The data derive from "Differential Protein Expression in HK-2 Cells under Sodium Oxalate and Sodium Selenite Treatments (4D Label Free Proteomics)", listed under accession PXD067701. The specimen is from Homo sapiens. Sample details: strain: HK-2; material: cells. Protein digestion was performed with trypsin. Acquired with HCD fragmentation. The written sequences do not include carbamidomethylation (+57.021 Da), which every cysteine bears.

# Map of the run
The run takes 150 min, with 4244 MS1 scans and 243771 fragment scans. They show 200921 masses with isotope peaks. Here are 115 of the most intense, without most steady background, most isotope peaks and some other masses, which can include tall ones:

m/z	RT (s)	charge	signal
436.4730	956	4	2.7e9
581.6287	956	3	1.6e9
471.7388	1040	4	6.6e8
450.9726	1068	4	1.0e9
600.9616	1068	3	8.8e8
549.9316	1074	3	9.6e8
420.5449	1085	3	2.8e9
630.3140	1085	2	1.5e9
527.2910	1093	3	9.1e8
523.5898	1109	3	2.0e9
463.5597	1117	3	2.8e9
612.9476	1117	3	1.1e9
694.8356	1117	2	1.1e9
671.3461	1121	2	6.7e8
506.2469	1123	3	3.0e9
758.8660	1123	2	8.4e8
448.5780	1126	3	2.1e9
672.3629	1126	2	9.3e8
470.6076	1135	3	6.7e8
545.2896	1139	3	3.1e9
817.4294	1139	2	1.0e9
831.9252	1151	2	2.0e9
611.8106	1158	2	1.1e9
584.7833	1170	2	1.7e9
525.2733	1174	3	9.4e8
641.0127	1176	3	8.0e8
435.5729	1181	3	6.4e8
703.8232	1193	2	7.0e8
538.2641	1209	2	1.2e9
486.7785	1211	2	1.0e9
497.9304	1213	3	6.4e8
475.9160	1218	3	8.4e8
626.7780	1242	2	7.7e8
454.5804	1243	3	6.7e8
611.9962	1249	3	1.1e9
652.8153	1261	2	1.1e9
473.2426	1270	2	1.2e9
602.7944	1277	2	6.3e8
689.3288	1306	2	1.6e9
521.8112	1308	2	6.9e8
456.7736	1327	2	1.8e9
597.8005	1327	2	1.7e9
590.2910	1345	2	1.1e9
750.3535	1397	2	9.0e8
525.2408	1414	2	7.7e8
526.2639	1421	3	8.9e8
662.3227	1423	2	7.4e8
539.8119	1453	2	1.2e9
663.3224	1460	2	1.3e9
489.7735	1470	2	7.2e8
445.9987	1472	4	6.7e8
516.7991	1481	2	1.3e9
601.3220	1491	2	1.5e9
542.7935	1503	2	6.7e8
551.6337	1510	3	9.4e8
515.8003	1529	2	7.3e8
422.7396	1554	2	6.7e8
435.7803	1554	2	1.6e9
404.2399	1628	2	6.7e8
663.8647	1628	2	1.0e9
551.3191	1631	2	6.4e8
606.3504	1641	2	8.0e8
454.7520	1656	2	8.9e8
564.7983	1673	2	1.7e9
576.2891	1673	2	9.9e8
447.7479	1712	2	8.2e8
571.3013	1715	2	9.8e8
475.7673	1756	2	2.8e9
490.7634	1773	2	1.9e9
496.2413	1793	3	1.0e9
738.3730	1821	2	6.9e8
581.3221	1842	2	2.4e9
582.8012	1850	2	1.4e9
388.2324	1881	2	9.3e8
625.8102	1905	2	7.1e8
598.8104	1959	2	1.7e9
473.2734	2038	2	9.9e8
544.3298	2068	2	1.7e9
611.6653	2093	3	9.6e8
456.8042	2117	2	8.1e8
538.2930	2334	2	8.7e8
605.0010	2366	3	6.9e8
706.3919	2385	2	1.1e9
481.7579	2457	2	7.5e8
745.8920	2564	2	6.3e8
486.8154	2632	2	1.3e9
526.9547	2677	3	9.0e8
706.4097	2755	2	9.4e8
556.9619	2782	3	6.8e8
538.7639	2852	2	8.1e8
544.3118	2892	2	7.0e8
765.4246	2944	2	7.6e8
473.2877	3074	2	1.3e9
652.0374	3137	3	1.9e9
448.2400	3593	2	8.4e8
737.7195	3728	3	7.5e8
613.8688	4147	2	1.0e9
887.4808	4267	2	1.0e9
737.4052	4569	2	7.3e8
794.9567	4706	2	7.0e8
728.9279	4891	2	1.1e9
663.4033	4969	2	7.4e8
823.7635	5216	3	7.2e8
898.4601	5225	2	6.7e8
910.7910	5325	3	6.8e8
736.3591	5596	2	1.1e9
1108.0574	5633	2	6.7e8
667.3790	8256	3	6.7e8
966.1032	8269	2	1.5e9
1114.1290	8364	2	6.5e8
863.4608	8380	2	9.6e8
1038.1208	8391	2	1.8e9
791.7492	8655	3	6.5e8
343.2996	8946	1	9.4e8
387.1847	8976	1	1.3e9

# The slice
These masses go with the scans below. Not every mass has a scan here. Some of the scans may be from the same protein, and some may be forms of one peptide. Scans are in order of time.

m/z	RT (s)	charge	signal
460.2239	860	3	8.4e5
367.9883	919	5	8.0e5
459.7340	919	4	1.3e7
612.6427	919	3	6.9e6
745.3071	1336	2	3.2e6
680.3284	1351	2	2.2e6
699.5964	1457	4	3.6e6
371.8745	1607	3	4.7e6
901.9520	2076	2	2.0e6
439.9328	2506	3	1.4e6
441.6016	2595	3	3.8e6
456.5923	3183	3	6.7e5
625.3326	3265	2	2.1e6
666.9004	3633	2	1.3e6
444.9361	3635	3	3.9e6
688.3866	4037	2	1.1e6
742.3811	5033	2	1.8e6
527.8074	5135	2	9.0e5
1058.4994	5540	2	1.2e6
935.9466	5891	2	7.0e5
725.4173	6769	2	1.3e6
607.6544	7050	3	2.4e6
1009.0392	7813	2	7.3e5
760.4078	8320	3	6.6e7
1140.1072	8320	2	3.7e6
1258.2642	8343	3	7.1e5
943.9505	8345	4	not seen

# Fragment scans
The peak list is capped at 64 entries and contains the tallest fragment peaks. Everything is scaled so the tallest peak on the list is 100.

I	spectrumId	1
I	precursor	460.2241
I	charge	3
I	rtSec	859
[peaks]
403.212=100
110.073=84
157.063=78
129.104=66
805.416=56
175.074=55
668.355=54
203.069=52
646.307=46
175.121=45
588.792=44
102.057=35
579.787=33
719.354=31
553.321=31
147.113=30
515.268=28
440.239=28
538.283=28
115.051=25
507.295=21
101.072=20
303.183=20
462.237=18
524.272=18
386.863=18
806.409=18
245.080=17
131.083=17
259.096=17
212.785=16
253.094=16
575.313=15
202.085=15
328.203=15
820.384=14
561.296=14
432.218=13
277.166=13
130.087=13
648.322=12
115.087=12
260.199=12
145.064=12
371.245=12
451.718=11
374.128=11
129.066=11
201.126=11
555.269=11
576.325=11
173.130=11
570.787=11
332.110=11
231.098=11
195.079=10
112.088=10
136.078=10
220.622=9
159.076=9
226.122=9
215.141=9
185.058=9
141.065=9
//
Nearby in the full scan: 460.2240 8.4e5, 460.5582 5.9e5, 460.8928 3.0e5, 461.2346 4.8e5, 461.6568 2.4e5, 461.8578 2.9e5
Peak labels:
101.07 → imm. Q
102.06 → imm. E
110.07 → imm. H
112.09 → imm. R-NH3
175.07 → a2
175.12 → y1
185.06 → b2-H2O
203.07 → b2
220.62 → y3++
231.10 → int. EE-CO
245.08 → int. DE
253.09 → int. HD
259.10 → int. EE
277.17 → y4++
303.18 → y2
332.11 → b3
403.21 → y6++
440.24 → y3
515.27 → y8-H2O++
524.27 → y8++
553.32 → y4
579.79 → y9-H2O++
588.79 → y9++
646.31 → y10++
668.36 → y5
805.42 → y6
Peptide: SDEEIHDLHQR, 0.99
From: Epoxide hydrolase 1 (EPHX1, P07099)

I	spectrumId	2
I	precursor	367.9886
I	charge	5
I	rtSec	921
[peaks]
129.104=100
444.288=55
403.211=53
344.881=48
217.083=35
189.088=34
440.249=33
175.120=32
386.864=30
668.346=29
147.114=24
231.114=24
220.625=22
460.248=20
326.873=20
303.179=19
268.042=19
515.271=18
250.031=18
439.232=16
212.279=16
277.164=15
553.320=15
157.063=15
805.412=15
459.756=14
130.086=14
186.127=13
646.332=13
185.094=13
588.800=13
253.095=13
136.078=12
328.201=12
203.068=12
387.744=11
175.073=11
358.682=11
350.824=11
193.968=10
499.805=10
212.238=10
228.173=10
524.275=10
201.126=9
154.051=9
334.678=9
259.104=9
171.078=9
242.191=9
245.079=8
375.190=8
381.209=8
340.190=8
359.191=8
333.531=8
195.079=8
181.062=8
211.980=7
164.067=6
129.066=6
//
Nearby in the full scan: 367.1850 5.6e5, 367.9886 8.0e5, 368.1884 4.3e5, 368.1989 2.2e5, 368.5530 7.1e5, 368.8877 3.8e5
Compared with scan 1, this peptide measures about 457.26 Da heavier. Recurring here: scan 1's y3++, y4, y4++, y5, y6, y6++, y8++ and y9++.
Peak labels:
175.12 → y1
220.63 → y3++
228.17 → b2
277.16 → y4++
303.18 → y2
334.68 → y5++
340.19 → b3-NH3
403.21 → y6++
440.25 → b4-H2O
459.76 → y7++
515.27 → y8-H2O++
524.28 → y8++
553.32 → y4
588.80 → y9++
668.35 → y5
805.41 → y6
Peptide: KVETSDEEIHDLHQR, 0.99
From: Epoxide hydrolase 1 (EPHX1, P07099)

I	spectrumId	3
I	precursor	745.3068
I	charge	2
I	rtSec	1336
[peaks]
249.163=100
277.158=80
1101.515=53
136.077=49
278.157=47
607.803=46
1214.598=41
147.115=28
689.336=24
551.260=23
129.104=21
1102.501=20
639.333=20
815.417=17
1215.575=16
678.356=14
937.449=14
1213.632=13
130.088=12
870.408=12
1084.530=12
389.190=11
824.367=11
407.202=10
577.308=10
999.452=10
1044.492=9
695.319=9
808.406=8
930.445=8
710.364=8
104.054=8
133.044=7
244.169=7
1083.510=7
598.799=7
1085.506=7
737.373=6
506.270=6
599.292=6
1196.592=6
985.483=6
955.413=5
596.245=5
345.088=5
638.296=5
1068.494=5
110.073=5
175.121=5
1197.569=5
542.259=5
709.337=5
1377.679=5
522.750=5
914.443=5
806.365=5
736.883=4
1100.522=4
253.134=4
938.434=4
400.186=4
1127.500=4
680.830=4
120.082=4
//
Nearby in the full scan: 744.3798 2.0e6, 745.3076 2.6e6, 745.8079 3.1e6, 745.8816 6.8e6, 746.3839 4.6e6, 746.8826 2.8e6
Peak labels:
120.08 → imm. F
133.04 → imm. C(cam)
136.08 → imm. Y
175.12 → y1
345.09 → b3-H2O
639.33 → y5
710.36 → y6
870.41 → y7
999.45 → y8
1127.50 → y9
Peptide: DSCQECAPGFYR, 0.85; anything else, 0.15
From: Laminin subunit alpha-5 (LAMA5, O15230)

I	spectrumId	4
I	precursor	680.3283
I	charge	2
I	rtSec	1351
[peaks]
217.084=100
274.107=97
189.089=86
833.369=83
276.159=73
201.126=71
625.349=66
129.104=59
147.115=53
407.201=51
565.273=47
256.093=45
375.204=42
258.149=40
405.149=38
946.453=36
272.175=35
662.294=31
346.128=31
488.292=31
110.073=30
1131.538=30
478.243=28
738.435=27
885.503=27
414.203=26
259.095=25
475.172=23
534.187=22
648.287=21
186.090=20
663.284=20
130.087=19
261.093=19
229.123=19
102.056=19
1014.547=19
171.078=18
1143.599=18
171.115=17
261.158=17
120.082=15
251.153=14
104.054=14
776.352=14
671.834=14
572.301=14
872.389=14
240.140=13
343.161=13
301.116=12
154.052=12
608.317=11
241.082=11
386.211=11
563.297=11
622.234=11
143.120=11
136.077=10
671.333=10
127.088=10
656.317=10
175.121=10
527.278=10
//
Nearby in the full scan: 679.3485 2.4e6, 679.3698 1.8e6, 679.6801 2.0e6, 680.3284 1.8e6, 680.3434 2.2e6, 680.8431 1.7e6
Peak labels:
102.06 → imm. E
175.12 → y1
186.09 → int. GGA
201.13 → a2
229.12 → b2
258.15 → a3
272.18 → y2
343.16 → b4
414.20 → b5
527.28 → b6
648.29 → y5
671.33 → p-H2O++
671.83 → p-H2O++ isotope
776.35 → y6
833.37 → y7
946.45 → y8
1131.54 → y11
Peptide: DIGGALGQSCEPR, 0.99
From: Laminin subunit alpha-5 (LAMA5, O15230)

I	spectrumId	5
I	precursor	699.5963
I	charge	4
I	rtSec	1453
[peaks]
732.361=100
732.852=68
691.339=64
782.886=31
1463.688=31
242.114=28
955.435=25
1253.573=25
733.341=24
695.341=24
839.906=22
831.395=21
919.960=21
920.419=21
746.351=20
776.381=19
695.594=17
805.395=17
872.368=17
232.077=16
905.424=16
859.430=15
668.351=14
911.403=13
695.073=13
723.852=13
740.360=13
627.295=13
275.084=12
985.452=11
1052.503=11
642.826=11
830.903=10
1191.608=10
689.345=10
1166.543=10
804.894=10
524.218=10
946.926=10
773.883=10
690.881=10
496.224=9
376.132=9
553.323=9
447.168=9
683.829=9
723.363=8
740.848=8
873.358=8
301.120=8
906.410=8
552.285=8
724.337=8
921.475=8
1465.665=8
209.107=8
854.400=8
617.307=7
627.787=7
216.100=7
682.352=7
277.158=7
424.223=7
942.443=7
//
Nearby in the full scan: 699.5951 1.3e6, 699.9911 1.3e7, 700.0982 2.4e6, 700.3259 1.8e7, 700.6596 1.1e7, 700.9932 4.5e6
Compared with scan 2, this peptide measures about 959.45 Da heavier. Recurring here: that scan's y4, y5 and y6.
Peak labels:
553.32 → y4
668.35 → y5
695.07 → p-H2O++++
695.34 → p-NH3++++
695.59 → p-NH3++++ isotope
805.40 → y6
854.40 → y14++
942.44 → b8-H2O
Peptide: EDDSIRPFKVETSDEEIHDLHQR, 0.60; anything else, 0.40
From: Epoxide hydrolase 1 (EPHX1, P07099), if the peptide is right

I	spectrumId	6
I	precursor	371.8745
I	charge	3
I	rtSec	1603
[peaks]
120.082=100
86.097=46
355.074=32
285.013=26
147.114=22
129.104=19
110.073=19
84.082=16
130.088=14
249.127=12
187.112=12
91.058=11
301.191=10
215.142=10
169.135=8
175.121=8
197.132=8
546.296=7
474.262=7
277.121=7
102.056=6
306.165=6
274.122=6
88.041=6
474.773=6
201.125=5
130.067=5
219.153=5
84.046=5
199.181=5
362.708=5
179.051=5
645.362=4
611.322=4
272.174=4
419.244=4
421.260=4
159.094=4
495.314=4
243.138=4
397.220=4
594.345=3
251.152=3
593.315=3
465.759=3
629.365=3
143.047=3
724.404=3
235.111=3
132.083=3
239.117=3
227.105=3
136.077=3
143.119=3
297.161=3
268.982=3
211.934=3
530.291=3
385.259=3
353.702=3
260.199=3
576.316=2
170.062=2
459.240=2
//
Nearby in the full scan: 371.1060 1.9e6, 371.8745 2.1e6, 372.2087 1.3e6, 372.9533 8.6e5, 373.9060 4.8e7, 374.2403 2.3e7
Peak labels:
84.05 → imm. E-H2O
84.08 → imm. K-NH3
86.10 → imm. L/I
102.06 → imm. E
110.07 → imm. H
120.08 → imm. F
129.10 → y1-H2O
130.07 → y2-NH3++
130.09 → y1-NH3
147.11 → y1
187.11 → y3++
215.14 → int. EL-CO
227.11 → int. PE
239.12 → int. HT
243.14 → int. EL
249.13 → a2
251.15 → int. LH
277.12 → b2
297.16 → y5-H2O++
306.17 → y5++
353.70 → y6-H2O++
362.71 → y6++
419.24 → y7++
474.26 → y4
474.77 → y8-H2O++
593.32 → y5-H2O
611.32 → y5
724.40 → y6
Peptide: FELLHTPEK, 0.99
From: Epoxide hydrolase 1 (EPHX1, P07099)

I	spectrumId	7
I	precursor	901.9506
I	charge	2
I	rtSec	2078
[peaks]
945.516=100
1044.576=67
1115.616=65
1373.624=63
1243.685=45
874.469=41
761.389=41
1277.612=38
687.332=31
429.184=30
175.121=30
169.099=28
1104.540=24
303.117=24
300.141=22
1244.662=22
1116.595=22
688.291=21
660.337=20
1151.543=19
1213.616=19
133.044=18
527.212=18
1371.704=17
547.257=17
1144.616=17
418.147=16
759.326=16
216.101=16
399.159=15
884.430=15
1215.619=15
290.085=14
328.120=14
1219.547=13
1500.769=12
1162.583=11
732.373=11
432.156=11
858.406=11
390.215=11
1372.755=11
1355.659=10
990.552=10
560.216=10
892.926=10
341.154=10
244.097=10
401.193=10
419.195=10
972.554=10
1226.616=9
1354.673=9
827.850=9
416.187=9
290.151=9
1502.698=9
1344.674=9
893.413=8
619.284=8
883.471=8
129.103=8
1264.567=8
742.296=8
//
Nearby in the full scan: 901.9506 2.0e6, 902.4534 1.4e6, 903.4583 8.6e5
Peak labels:
133.04 → imm. C(cam)
175.12 → y1
290.09 → int. CE
290.15 → y2
303.12 → b3
419.20 → y3
432.16 → b4
547.26 → y4
560.22 → b5
660.34 → y5
688.29 → b6
742.30 → b7-NH3
759.33 → b7
761.39 → y6
874.47 → y7
892.93 → p-H2O++
893.41 → p-NH3++
945.52 → y8
1044.58 → y9
1115.62 → y10
1226.62 → y11-NH3
1243.69 → y11
1354.67 → y12-NH3
1371.70 → y12
1500.77 → y13
Peptide: AACEQQAVALTLQEDR, 0.99
From: Protein PAXX (PAXX, Q9BUH6)

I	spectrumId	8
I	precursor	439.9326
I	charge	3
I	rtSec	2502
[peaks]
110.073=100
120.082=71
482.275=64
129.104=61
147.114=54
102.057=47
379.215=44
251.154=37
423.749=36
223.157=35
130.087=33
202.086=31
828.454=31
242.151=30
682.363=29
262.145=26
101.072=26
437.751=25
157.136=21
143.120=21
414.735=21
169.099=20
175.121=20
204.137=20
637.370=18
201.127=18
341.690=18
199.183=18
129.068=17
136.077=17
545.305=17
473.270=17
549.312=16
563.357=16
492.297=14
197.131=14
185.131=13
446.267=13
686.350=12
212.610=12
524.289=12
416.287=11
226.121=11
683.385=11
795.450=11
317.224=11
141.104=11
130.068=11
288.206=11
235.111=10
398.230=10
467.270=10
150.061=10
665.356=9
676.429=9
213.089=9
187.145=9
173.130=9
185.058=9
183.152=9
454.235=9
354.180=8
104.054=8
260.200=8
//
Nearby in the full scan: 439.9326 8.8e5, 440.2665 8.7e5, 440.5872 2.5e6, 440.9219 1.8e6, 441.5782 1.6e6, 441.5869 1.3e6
Peak labels:
101.07 → a2
102.06 → imm. E
110.07 → imm. H
129.07 → b2
175.12 → y1
242.15 → b3
288.21 → y2
341.69 → y5++
398.23 → y6++
473.27 → y8-H2O++
482.28 → y8++
545.31 → y4
682.36 → y5
795.45 → y6
Peptide: GALLPAIHEQLR, 0.99
From: Laminin subunit alpha-5 (LAMA5, O15230)

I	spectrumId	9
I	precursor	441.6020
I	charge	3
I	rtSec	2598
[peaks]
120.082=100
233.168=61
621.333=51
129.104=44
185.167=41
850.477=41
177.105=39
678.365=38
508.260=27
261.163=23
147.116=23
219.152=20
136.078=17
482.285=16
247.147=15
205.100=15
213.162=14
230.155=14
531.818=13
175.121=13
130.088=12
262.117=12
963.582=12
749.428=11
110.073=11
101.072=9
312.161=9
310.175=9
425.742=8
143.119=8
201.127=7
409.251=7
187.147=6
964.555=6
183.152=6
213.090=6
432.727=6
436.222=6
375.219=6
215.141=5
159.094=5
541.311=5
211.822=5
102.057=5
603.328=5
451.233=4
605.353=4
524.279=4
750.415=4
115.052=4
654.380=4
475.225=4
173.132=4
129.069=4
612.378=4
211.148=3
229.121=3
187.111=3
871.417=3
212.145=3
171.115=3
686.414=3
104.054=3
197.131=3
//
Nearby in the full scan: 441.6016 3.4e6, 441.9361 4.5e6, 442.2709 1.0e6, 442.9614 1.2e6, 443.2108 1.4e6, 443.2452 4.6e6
Peak labels:
120.08 → imm. F
129.10 → y1-H2O
130.09 → y1-NH3
136.08 → imm. Y
147.12 → y1
185.17 → int. VI-CO
187.15 → int. IT-CO
197.13 → int. IT-H2O
213.09 → int. PD
213.16 → int. VI
215.14 → int. IT
219.15 → int. FV-CO
230.16 → int. TK
233.17 → a2
247.15 → int. FV
261.16 → b2
312.16 → int. PDV
375.22 → y6++
409.25 → y3
425.74 → y7++
475.23 → int. PDVY
482.29 → y8++
524.28 → y4
531.82 → y9++
605.35 → y10++
621.33 → y5
749.43 → y6
850.48 → y7
Peptide: LFVITKPDVYK, 0.99
From: Nascent polypeptide-associated complex subunit alpha, muscle-specific form (NACA, E9PAV3) (or a close relative)

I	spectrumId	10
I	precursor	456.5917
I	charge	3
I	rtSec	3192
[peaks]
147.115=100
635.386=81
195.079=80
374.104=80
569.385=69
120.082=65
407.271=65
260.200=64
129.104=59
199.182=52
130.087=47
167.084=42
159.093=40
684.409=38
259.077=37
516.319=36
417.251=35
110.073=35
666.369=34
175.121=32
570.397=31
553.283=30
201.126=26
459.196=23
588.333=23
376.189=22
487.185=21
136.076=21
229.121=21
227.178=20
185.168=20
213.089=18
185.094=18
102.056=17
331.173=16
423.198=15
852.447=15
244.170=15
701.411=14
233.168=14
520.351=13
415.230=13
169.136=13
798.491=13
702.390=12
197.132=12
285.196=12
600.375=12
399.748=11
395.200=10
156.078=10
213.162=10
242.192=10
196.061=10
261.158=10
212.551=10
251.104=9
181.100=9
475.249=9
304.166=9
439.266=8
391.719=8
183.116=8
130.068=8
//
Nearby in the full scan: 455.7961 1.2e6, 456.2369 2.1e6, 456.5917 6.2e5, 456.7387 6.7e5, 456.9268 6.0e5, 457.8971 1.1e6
Peak labels:
102.06 → imm. E
159.09 → imm. W
167.08 → b2-H2O
175.12 → y1
185.09 → b2
304.17 → y2
417.25 → y3
516.32 → y4
553.28 → b5
666.37 → b6
702.39 → y5
852.45 → b7
Peptide: SPRPDLWVLER, 0.99
From: Laminin subunit alpha-5 (LAMA5, O15230) (or a close relative)

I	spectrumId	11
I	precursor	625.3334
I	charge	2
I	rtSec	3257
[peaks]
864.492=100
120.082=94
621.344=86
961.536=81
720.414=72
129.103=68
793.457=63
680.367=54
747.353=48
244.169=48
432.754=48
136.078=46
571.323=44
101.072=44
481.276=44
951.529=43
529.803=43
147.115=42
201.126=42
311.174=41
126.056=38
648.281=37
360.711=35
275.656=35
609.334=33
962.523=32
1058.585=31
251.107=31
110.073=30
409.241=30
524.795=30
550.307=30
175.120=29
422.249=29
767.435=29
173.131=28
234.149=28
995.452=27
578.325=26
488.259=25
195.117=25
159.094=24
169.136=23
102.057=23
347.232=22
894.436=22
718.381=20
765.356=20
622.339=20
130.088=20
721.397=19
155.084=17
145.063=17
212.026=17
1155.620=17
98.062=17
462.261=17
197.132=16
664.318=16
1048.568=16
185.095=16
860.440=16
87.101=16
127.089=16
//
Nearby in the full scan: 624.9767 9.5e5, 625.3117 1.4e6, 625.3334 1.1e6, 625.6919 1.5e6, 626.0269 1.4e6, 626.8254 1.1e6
Peak labels:
120.08 → imm. F
129.10 → y1-H2O
130.09 → y1-NH3
145.06 → b2
147.12 → y1
234.15 → y2
347.23 → y3
432.75 → y8++
462.26 → y4
524.80 → y10++
609.33 → y5
680.37 → y6
793.46 → y7
864.49 → y8
951.53 → y9
1048.57 → y10
Peptide: SGGPSALAFDLSK, 0.99
From: Protein PAXX (PAXX, Q9BUH6)

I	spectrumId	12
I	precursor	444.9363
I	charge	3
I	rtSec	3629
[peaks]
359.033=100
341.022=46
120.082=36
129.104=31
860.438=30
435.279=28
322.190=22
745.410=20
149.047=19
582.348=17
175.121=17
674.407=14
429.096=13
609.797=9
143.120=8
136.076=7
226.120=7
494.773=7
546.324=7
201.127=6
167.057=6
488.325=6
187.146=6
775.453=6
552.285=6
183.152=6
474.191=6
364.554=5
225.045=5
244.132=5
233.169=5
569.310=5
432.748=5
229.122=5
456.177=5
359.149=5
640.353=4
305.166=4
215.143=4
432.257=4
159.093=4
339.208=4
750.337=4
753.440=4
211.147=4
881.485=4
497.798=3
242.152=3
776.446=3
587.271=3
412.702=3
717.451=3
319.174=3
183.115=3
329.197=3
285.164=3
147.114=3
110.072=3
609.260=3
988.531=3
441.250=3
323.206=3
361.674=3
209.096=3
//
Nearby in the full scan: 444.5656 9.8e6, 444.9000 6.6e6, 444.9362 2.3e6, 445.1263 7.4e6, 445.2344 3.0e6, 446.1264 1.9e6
Peak labels:
110.07 → imm. H
175.12 → y1
242.15 → b3
285.16 → y5++
319.17 → y3
339.21 → b4
364.55 → y10+++
432.26 → y4
432.75 → y8-NH3++
441.25 → y8++
497.80 → y9++
546.32 → y10++
552.29 → y5-NH3
569.31 → y5
640.35 → y6
753.44 → y7
881.49 → y8
Peptide: AGLPLQLAHLGSR, 0.90
From: Testis-expressed protein 10 (TEX10, Q9NXF1)

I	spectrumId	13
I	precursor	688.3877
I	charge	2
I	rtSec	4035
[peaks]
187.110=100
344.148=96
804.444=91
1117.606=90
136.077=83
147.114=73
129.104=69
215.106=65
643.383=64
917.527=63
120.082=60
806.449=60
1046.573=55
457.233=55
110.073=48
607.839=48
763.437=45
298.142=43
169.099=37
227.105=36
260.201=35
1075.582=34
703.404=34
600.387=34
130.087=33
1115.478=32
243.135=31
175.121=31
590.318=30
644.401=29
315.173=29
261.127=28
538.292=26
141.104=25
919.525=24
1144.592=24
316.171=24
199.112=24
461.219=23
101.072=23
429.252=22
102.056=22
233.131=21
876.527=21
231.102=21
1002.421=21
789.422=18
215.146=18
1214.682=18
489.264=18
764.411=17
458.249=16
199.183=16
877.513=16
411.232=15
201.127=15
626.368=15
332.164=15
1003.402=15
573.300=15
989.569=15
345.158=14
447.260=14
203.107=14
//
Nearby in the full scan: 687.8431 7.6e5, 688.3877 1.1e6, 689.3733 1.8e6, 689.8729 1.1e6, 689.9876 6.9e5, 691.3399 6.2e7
Peak labels:
102.06 → imm. E
129.10 → y1-H2O
130.09 → y1-NH3
136.08 → imm. Y
147.11 → y1
187.11 → a2
215.11 → b2
344.15 → b3
429.25 → y3-H2O
447.26 → y3
457.23 → b4
643.38 → y5
789.42 → y6-NH3
806.45 → y6
919.53 → y7
Peptide: DVELLYPVK(carb)EK, 0.90
From: Epoxide hydrolase 1 (EPHX1, P07099)

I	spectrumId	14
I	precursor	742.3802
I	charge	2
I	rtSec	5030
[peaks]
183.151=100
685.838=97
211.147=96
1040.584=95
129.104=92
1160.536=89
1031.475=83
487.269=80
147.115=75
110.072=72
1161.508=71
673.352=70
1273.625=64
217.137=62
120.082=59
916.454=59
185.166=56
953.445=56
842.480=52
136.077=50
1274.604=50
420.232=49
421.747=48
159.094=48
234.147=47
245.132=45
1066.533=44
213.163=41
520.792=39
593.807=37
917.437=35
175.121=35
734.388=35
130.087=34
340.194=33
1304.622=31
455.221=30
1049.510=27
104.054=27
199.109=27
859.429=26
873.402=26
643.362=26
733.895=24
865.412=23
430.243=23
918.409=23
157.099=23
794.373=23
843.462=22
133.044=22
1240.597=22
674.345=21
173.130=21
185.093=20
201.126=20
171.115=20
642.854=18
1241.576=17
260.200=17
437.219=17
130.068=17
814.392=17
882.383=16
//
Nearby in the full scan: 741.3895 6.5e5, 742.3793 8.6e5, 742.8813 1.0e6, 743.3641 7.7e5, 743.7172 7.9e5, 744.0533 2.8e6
Peak labels:
159.09 → imm. W
175.12 → y1
183.15 → a2
211.15 → b2
430.24 → y4
455.22 → int. PLED
487.27 → y5
673.35 → y6
685.84 → y12++
859.43 → y7
916.45 → y8
1031.48 → y9
1160.54 → y10
1273.63 → y11
Peptide: LPLEDGWWGPGTR, 0.99
From: Epoxide hydrolase 1 (EPHX1, P07099)

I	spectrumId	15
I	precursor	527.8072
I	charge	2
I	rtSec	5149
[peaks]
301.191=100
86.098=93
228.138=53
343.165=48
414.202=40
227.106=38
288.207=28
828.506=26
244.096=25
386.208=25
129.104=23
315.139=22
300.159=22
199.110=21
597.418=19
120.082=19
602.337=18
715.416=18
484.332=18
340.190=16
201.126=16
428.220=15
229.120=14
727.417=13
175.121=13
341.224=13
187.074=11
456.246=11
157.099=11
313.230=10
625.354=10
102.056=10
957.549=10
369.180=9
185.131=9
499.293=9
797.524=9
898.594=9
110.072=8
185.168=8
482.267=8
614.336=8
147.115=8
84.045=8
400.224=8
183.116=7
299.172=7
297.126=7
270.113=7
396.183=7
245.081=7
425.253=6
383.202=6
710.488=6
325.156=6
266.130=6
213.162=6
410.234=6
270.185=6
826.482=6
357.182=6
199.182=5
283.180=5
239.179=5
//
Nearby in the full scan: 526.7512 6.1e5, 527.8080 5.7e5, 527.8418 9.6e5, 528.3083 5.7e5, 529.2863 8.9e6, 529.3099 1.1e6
Peak labels:
84.05 → imm. E-H2O
86.10 → imm. L/I
102.06 → imm. E
175.12 → y1
199.11 → a2
227.11 → b2
288.21 → y2
340.19 → b3
357.18 → int. QDI
386.21 → y3-NH3
428.22 → int. LAQD
602.34 → y5
715.42 → y6
828.51 → y7
957.55 → y8
Peptide: PELLAQDIR, 0.99
From: Epoxide hydrolase 1 (EPHX1, P07099)

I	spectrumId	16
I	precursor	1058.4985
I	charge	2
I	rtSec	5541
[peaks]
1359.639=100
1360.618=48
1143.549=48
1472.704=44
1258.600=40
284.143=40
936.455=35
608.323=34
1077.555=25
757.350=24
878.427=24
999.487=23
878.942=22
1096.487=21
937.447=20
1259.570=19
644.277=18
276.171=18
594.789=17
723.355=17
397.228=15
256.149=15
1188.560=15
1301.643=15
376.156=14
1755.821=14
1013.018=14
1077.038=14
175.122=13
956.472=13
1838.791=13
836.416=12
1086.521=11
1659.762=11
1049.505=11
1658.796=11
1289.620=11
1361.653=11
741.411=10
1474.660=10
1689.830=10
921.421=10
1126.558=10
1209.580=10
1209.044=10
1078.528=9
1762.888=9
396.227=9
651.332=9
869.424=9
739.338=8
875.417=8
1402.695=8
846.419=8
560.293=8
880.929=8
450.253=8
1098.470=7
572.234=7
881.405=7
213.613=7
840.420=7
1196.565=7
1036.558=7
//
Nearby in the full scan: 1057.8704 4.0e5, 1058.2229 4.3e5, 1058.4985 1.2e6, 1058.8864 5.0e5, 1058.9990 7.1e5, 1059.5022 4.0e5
Peak labels:
175.12 → y1
397.23 → int. PWL
450.25 → y4
608.32 → y6
644.28 → b6
723.36 → y7
739.34 → b7-H2O
757.35 → b7
836.42 → y8
869.42 → y16-H2O++
878.43 → y16++
999.49 → y9
1049.51 → p-H2O++
1086.52 → y10
1143.55 → y11
1258.60 → y12
1359.64 → y13
1472.70 → y14
1658.80 → y15
1755.82 → y16
Peptide: STGDPWLTDGSYLDGTGFAR, 0.99
From: Laminin subunit alpha-5 (LAMA5, O15230)

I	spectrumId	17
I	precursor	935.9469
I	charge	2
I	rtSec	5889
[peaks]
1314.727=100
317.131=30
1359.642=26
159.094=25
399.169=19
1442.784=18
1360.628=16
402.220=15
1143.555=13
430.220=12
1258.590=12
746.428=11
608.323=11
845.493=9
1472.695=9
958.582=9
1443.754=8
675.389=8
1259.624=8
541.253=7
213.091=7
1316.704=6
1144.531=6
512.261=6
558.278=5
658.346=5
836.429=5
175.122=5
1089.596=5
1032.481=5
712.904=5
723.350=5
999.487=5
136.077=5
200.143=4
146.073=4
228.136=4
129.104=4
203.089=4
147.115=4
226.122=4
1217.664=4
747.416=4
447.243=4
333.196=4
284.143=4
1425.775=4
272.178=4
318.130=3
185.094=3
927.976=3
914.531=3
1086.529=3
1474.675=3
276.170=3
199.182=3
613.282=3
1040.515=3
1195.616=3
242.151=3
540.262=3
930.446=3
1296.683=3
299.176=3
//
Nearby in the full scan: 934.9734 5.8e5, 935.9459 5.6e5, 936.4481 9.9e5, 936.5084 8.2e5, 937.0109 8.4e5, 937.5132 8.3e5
Relative to scan 16, the neutral mass is about 245.10 Da lighter. The peaks in common include that scan's y7, y8, y9, y10, y11, y12, y13 and y14. Shifted by that mass: that scan's b6 to 399.17 (b3 here).
Peak labels:
136.08 → imm. Y
159.09 → imm. W
175.12 → y1
185.09 → a2
213.09 → b2
399.17 → b3
512.26 → b4
608.32 → y6
723.35 → y7
836.43 → y8
999.49 → y9
1086.53 → y10
1143.56 → y11
1258.59 → y12
1359.64 → y13
1472.70 → y14
Peptide: DPWLTDGSYLDGTGFAR, 0.99
From: Laminin subunit alpha-5 (LAMA5, O15230)

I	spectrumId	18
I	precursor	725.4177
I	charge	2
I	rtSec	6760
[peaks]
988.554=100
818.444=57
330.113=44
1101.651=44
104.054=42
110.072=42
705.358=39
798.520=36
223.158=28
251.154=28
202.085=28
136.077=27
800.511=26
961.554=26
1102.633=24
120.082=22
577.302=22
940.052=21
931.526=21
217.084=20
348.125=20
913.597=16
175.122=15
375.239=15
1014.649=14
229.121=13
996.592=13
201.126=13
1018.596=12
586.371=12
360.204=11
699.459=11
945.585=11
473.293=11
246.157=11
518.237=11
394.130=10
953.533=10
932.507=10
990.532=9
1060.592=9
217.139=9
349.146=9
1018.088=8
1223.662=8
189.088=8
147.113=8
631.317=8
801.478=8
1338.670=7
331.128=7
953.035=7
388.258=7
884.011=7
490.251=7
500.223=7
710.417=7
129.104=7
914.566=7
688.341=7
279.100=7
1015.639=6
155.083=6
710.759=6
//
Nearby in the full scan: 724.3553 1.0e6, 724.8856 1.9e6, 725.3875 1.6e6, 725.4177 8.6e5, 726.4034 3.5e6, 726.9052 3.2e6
Peak labels:
120.08 → imm. F
175.12 → y1
202.09 → b2
360.20 → y3
473.29 → y4
586.37 → y5
699.46 → y6
800.51 → y7
913.60 → y8
1014.65 → y9
Peptide: SNFSTLTLLLGQR, 0.98
From: Epoxide hydrolase 1 (EPHX1, P07099)

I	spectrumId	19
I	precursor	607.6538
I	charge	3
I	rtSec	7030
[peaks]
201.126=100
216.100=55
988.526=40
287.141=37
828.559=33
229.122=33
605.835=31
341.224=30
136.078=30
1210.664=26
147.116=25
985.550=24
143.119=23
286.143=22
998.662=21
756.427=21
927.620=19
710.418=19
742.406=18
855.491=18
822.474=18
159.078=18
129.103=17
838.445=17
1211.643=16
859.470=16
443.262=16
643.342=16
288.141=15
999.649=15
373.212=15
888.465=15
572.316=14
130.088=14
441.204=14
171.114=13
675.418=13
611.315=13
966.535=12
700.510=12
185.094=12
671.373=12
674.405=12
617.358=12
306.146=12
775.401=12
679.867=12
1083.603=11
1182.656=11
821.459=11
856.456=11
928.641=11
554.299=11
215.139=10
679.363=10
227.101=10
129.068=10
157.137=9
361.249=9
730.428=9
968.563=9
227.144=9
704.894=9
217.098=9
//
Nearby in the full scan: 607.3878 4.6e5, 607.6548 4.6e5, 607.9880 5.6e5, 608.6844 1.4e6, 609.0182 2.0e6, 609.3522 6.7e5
Peak labels:
129.10 → y1-H2O
130.09 → y1-NH3
147.12 → y1
159.08 → b2
229.12 → y4-NH3++
288.14 → b3-H2O
306.15 → b3
373.21 → y3
605.84 → y10++
611.32 → y5
679.36 → y11++
679.87 → y11++ isotope
966.54 → y8
1210.66 → y10
Peptide: TGFSAFPFELLHTPEK, 0.99
From: Epoxide hydrolase 1 (EPHX1, P07099)

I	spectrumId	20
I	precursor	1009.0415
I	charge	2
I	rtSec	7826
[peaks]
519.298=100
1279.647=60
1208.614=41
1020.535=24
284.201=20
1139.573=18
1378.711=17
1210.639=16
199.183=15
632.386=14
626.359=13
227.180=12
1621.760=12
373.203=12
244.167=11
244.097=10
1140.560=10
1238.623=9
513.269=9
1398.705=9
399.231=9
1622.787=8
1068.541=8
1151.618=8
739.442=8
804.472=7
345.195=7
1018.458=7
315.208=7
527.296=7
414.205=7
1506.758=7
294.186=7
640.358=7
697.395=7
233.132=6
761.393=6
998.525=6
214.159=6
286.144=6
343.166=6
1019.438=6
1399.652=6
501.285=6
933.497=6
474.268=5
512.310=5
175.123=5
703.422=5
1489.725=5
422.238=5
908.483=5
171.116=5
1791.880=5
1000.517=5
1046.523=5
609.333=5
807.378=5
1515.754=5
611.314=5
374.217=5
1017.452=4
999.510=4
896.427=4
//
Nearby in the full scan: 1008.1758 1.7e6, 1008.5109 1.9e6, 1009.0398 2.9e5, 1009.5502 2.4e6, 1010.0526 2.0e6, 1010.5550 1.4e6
Peak labels:
373.20 → y3
611.31 → y5
1000.52 → p-NH3++
1210.64 → y10
1515.75 → y13
Peptide: VPTGFSAFPFELLHTPEK, 0.40; anything else, 0.60
From: Epoxide hydrolase 1 (EPHX1, P07099), if the peptide is right

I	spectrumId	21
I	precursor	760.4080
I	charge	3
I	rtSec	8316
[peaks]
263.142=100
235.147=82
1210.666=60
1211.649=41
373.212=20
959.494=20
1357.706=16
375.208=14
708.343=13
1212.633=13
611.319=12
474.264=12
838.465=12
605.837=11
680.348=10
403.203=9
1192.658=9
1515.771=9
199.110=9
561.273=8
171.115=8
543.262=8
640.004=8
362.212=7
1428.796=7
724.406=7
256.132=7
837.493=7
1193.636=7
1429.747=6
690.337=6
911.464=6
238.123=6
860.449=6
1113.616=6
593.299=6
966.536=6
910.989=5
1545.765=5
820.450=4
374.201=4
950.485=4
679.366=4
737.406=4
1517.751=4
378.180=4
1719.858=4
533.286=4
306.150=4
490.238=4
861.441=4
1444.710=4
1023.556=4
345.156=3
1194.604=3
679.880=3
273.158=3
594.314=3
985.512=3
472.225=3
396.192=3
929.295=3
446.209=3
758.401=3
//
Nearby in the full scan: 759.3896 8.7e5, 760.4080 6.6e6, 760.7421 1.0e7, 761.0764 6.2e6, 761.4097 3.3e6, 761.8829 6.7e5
Relative to scan 19, this peptide measures about 458.26 Da heavier. Recurring here: scan 19's y3, y5, y8, y10, y10++ and y11++.
Peak labels:
171.12 → int. PT-CO
199.11 → int. PT
235.15 → a2
238.12 → int. PTG-H2O
256.13 → int. PTG
263.14 → b2
306.15 → int. TGF
362.21 → b3
373.21 → y3
403.20 → int. PTGF
474.26 → y4
490.24 → int. PTGFS
561.27 → int. PTGFSA
593.30 → y5-H2O
605.84 → y10++
611.32 → y5
640.00 → y17+++
679.37 → y11++
724.41 → y6
737.41 → int. PFELLH
758.40 → y13++
820.45 → y7-NH3
837.49 → y7
860.45 → y15++
910.99 → y16++
950.49 → y17-H2O++
959.49 → y17++
966.54 → y8
1113.62 → y9
1192.66 → y10-H2O
1193.64 → y10-NH3
1210.67 → y10
1357.71 → y11
1515.77 → y13
1719.86 → y15
Peptide: VYVPTGFSAFPFELLHTPEK, 0.99
From: Epoxide hydrolase 1 (EPHX1, P07099)

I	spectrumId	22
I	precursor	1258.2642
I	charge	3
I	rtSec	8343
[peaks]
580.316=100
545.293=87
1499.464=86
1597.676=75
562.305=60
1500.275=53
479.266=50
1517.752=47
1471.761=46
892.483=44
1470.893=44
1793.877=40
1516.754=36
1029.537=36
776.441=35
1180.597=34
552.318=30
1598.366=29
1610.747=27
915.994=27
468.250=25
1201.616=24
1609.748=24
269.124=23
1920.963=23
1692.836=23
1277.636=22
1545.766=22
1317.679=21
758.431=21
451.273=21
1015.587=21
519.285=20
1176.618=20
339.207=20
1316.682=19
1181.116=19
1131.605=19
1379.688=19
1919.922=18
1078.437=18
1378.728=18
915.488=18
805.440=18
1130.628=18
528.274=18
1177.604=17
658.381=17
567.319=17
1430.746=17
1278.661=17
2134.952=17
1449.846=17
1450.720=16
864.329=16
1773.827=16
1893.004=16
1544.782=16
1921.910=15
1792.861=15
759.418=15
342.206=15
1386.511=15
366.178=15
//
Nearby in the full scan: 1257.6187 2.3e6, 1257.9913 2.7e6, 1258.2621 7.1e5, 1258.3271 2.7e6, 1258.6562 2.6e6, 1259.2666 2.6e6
Peak labels:
269.12 → b4
366.18 → b5
451.27 → a6
479.27 → b6
528.27 → y4-NH3
545.29 → y4
552.32 → a7
562.31 → b7-H2O
580.32 → b7
658.38 → y5
758.43 → b9-H2O
776.44 → b9
805.44 → y6
892.48 → y7
1029.54 → y8
1131.61 → b12-H2O
1176.62 → y9
1277.64 → y10
1378.73 → y11
1609.75 → y13
1610.75 → y13 isotope
1792.86 → y30-NH3++
1919.92 → y15
Peptide: GGGPPLTPVPEFCTNDVDFYCATTFHSFLPLCR, 0.90
From: Beta-1,3-glucosyltransferase (B3GLCT, Q6Y288)

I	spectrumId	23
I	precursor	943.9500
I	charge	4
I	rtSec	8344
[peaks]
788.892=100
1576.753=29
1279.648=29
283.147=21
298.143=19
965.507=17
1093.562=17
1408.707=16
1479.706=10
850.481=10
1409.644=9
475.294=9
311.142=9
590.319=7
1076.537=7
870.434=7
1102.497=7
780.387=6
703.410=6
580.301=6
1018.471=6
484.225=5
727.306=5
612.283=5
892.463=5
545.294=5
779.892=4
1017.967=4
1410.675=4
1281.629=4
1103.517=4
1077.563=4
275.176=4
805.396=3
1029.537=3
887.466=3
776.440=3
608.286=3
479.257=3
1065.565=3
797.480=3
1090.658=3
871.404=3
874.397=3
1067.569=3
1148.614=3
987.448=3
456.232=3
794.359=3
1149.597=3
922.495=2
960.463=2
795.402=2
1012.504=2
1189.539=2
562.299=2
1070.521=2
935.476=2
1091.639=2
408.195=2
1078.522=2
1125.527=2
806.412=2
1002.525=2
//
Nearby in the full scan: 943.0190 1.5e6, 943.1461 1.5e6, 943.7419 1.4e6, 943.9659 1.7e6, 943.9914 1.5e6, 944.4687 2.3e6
The same neutral mass as scan 22, in a different charge state and at about the same time. The peaks in common include scan 22's b6, b7, b9, y4, y7 and y8.
Peak labels:
479.26 → b6
545.29 → y4
562.30 → b7-H2O
580.30 → b7
776.44 → b9
805.40 → y13++
892.46 → y7
960.46 → y15++
1002.53 → b11
1012.50 → y8-NH3
1017.97 → y16++
1018.47 → y16++ isotope
1029.54 → y8
1149.60 → b12
1410.68 → b14
Peptide: GGGPPLTPVPEFCTNDVDFYCATTFHSFLPLCR, 0.90
From: Beta-1,3-glucosyltransferase (B3GLCT, Q6Y288)
Likely also present: FYPAEWQDFLDSLQK (2+, m/z 943.97): b2 311.14, b3 408.20, y5 590.32, b6 794.36, y9 1093.56

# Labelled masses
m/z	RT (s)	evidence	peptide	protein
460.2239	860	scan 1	SDEEIHDLHQR	EPHX1
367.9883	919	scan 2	KVETSDEEIHDLHQR	EPHX1
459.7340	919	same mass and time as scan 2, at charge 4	KVETSDEEIHDLHQR	EPHX1
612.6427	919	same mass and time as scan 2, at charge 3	KVETSDEEIHDLHQR	EPHX1
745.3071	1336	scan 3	DSCQECAPGFYR	LAMA5
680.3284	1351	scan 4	DIGGALGQSCEPR	LAMA5
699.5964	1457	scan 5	EDDSIRPFKVETSDEEIHDLHQR (uncertain)	EPHX1, if the peptide is right
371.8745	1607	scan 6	FELLHTPEK	EPHX1
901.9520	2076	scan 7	AACEQQAVALTLQEDR	PAXX
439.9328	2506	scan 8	GALLPAIHEQLR	LAMA5
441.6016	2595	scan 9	LFVITKPDVYK	NACA (or a close relative)
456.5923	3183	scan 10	SPRPDLWVLER	LAMA5 (or a close relative)
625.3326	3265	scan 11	SGGPSALAFDLSK	PAXX
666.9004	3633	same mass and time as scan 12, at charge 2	AGLPLQLAHLGSR	TEX10
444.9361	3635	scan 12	AGLPLQLAHLGSR	TEX10
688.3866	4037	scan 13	DVELLYPVK(carb)EK	EPHX1
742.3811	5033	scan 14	LPLEDGWWGPGTR	EPHX1
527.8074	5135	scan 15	PELLAQDIR	EPHX1
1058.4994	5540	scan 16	STGDPWLTDGSYLDGTGFAR	LAMA5
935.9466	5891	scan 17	DPWLTDGSYLDGTGFAR	LAMA5
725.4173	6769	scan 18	SNFSTLTLLLGQR	EPHX1
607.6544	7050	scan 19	TGFSAFPFELLHTPEK	EPHX1
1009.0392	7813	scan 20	VPTGFSAFPFELLHTPEK (only a guess)	EPHX1, if the peptide is right
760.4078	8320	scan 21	VYVPTGFSAFPFELLHTPEK	EPHX1
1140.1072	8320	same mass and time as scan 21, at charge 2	VYVPTGFSAFPFELLHTPEK	EPHX1
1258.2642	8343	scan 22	GGGPPLTPVPEFCTNDVDFYCATTFHSFLPLCR	B3GLCT
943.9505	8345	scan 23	GGGPPLTPVPEFCTNDVDFYCATTFHSFLPLCR	B3GLCT

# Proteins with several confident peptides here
- Scans 1, 2, 6, 13, 14, 15, 18, 19 and 21: 9 peptides of Epoxide hydrolase 1 (EPHX1, P07099). These scans cover residues 27-39, 52-66, 255-267, 278-288, 392-411 and 438-446 of its 455 residues. Scans 5 and 20 may belong here too.
- Scans 3, 4, 8, 10, 16 and 17: 6 peptides of Laminin subunit alpha-5 (LAMA5, O15230). These scans cover residues 164-174, 832-844, 1840-1851, 2182-2193 and 2934-2953 of its 3695 residues. 1 of the peptides could also come from a close relative.
- Scans 7 and 11: 2 peptides of Protein PAXX (PAXX, Q9BUH6). These scans cover residues 78-93 and 99-111 of its 204 residues.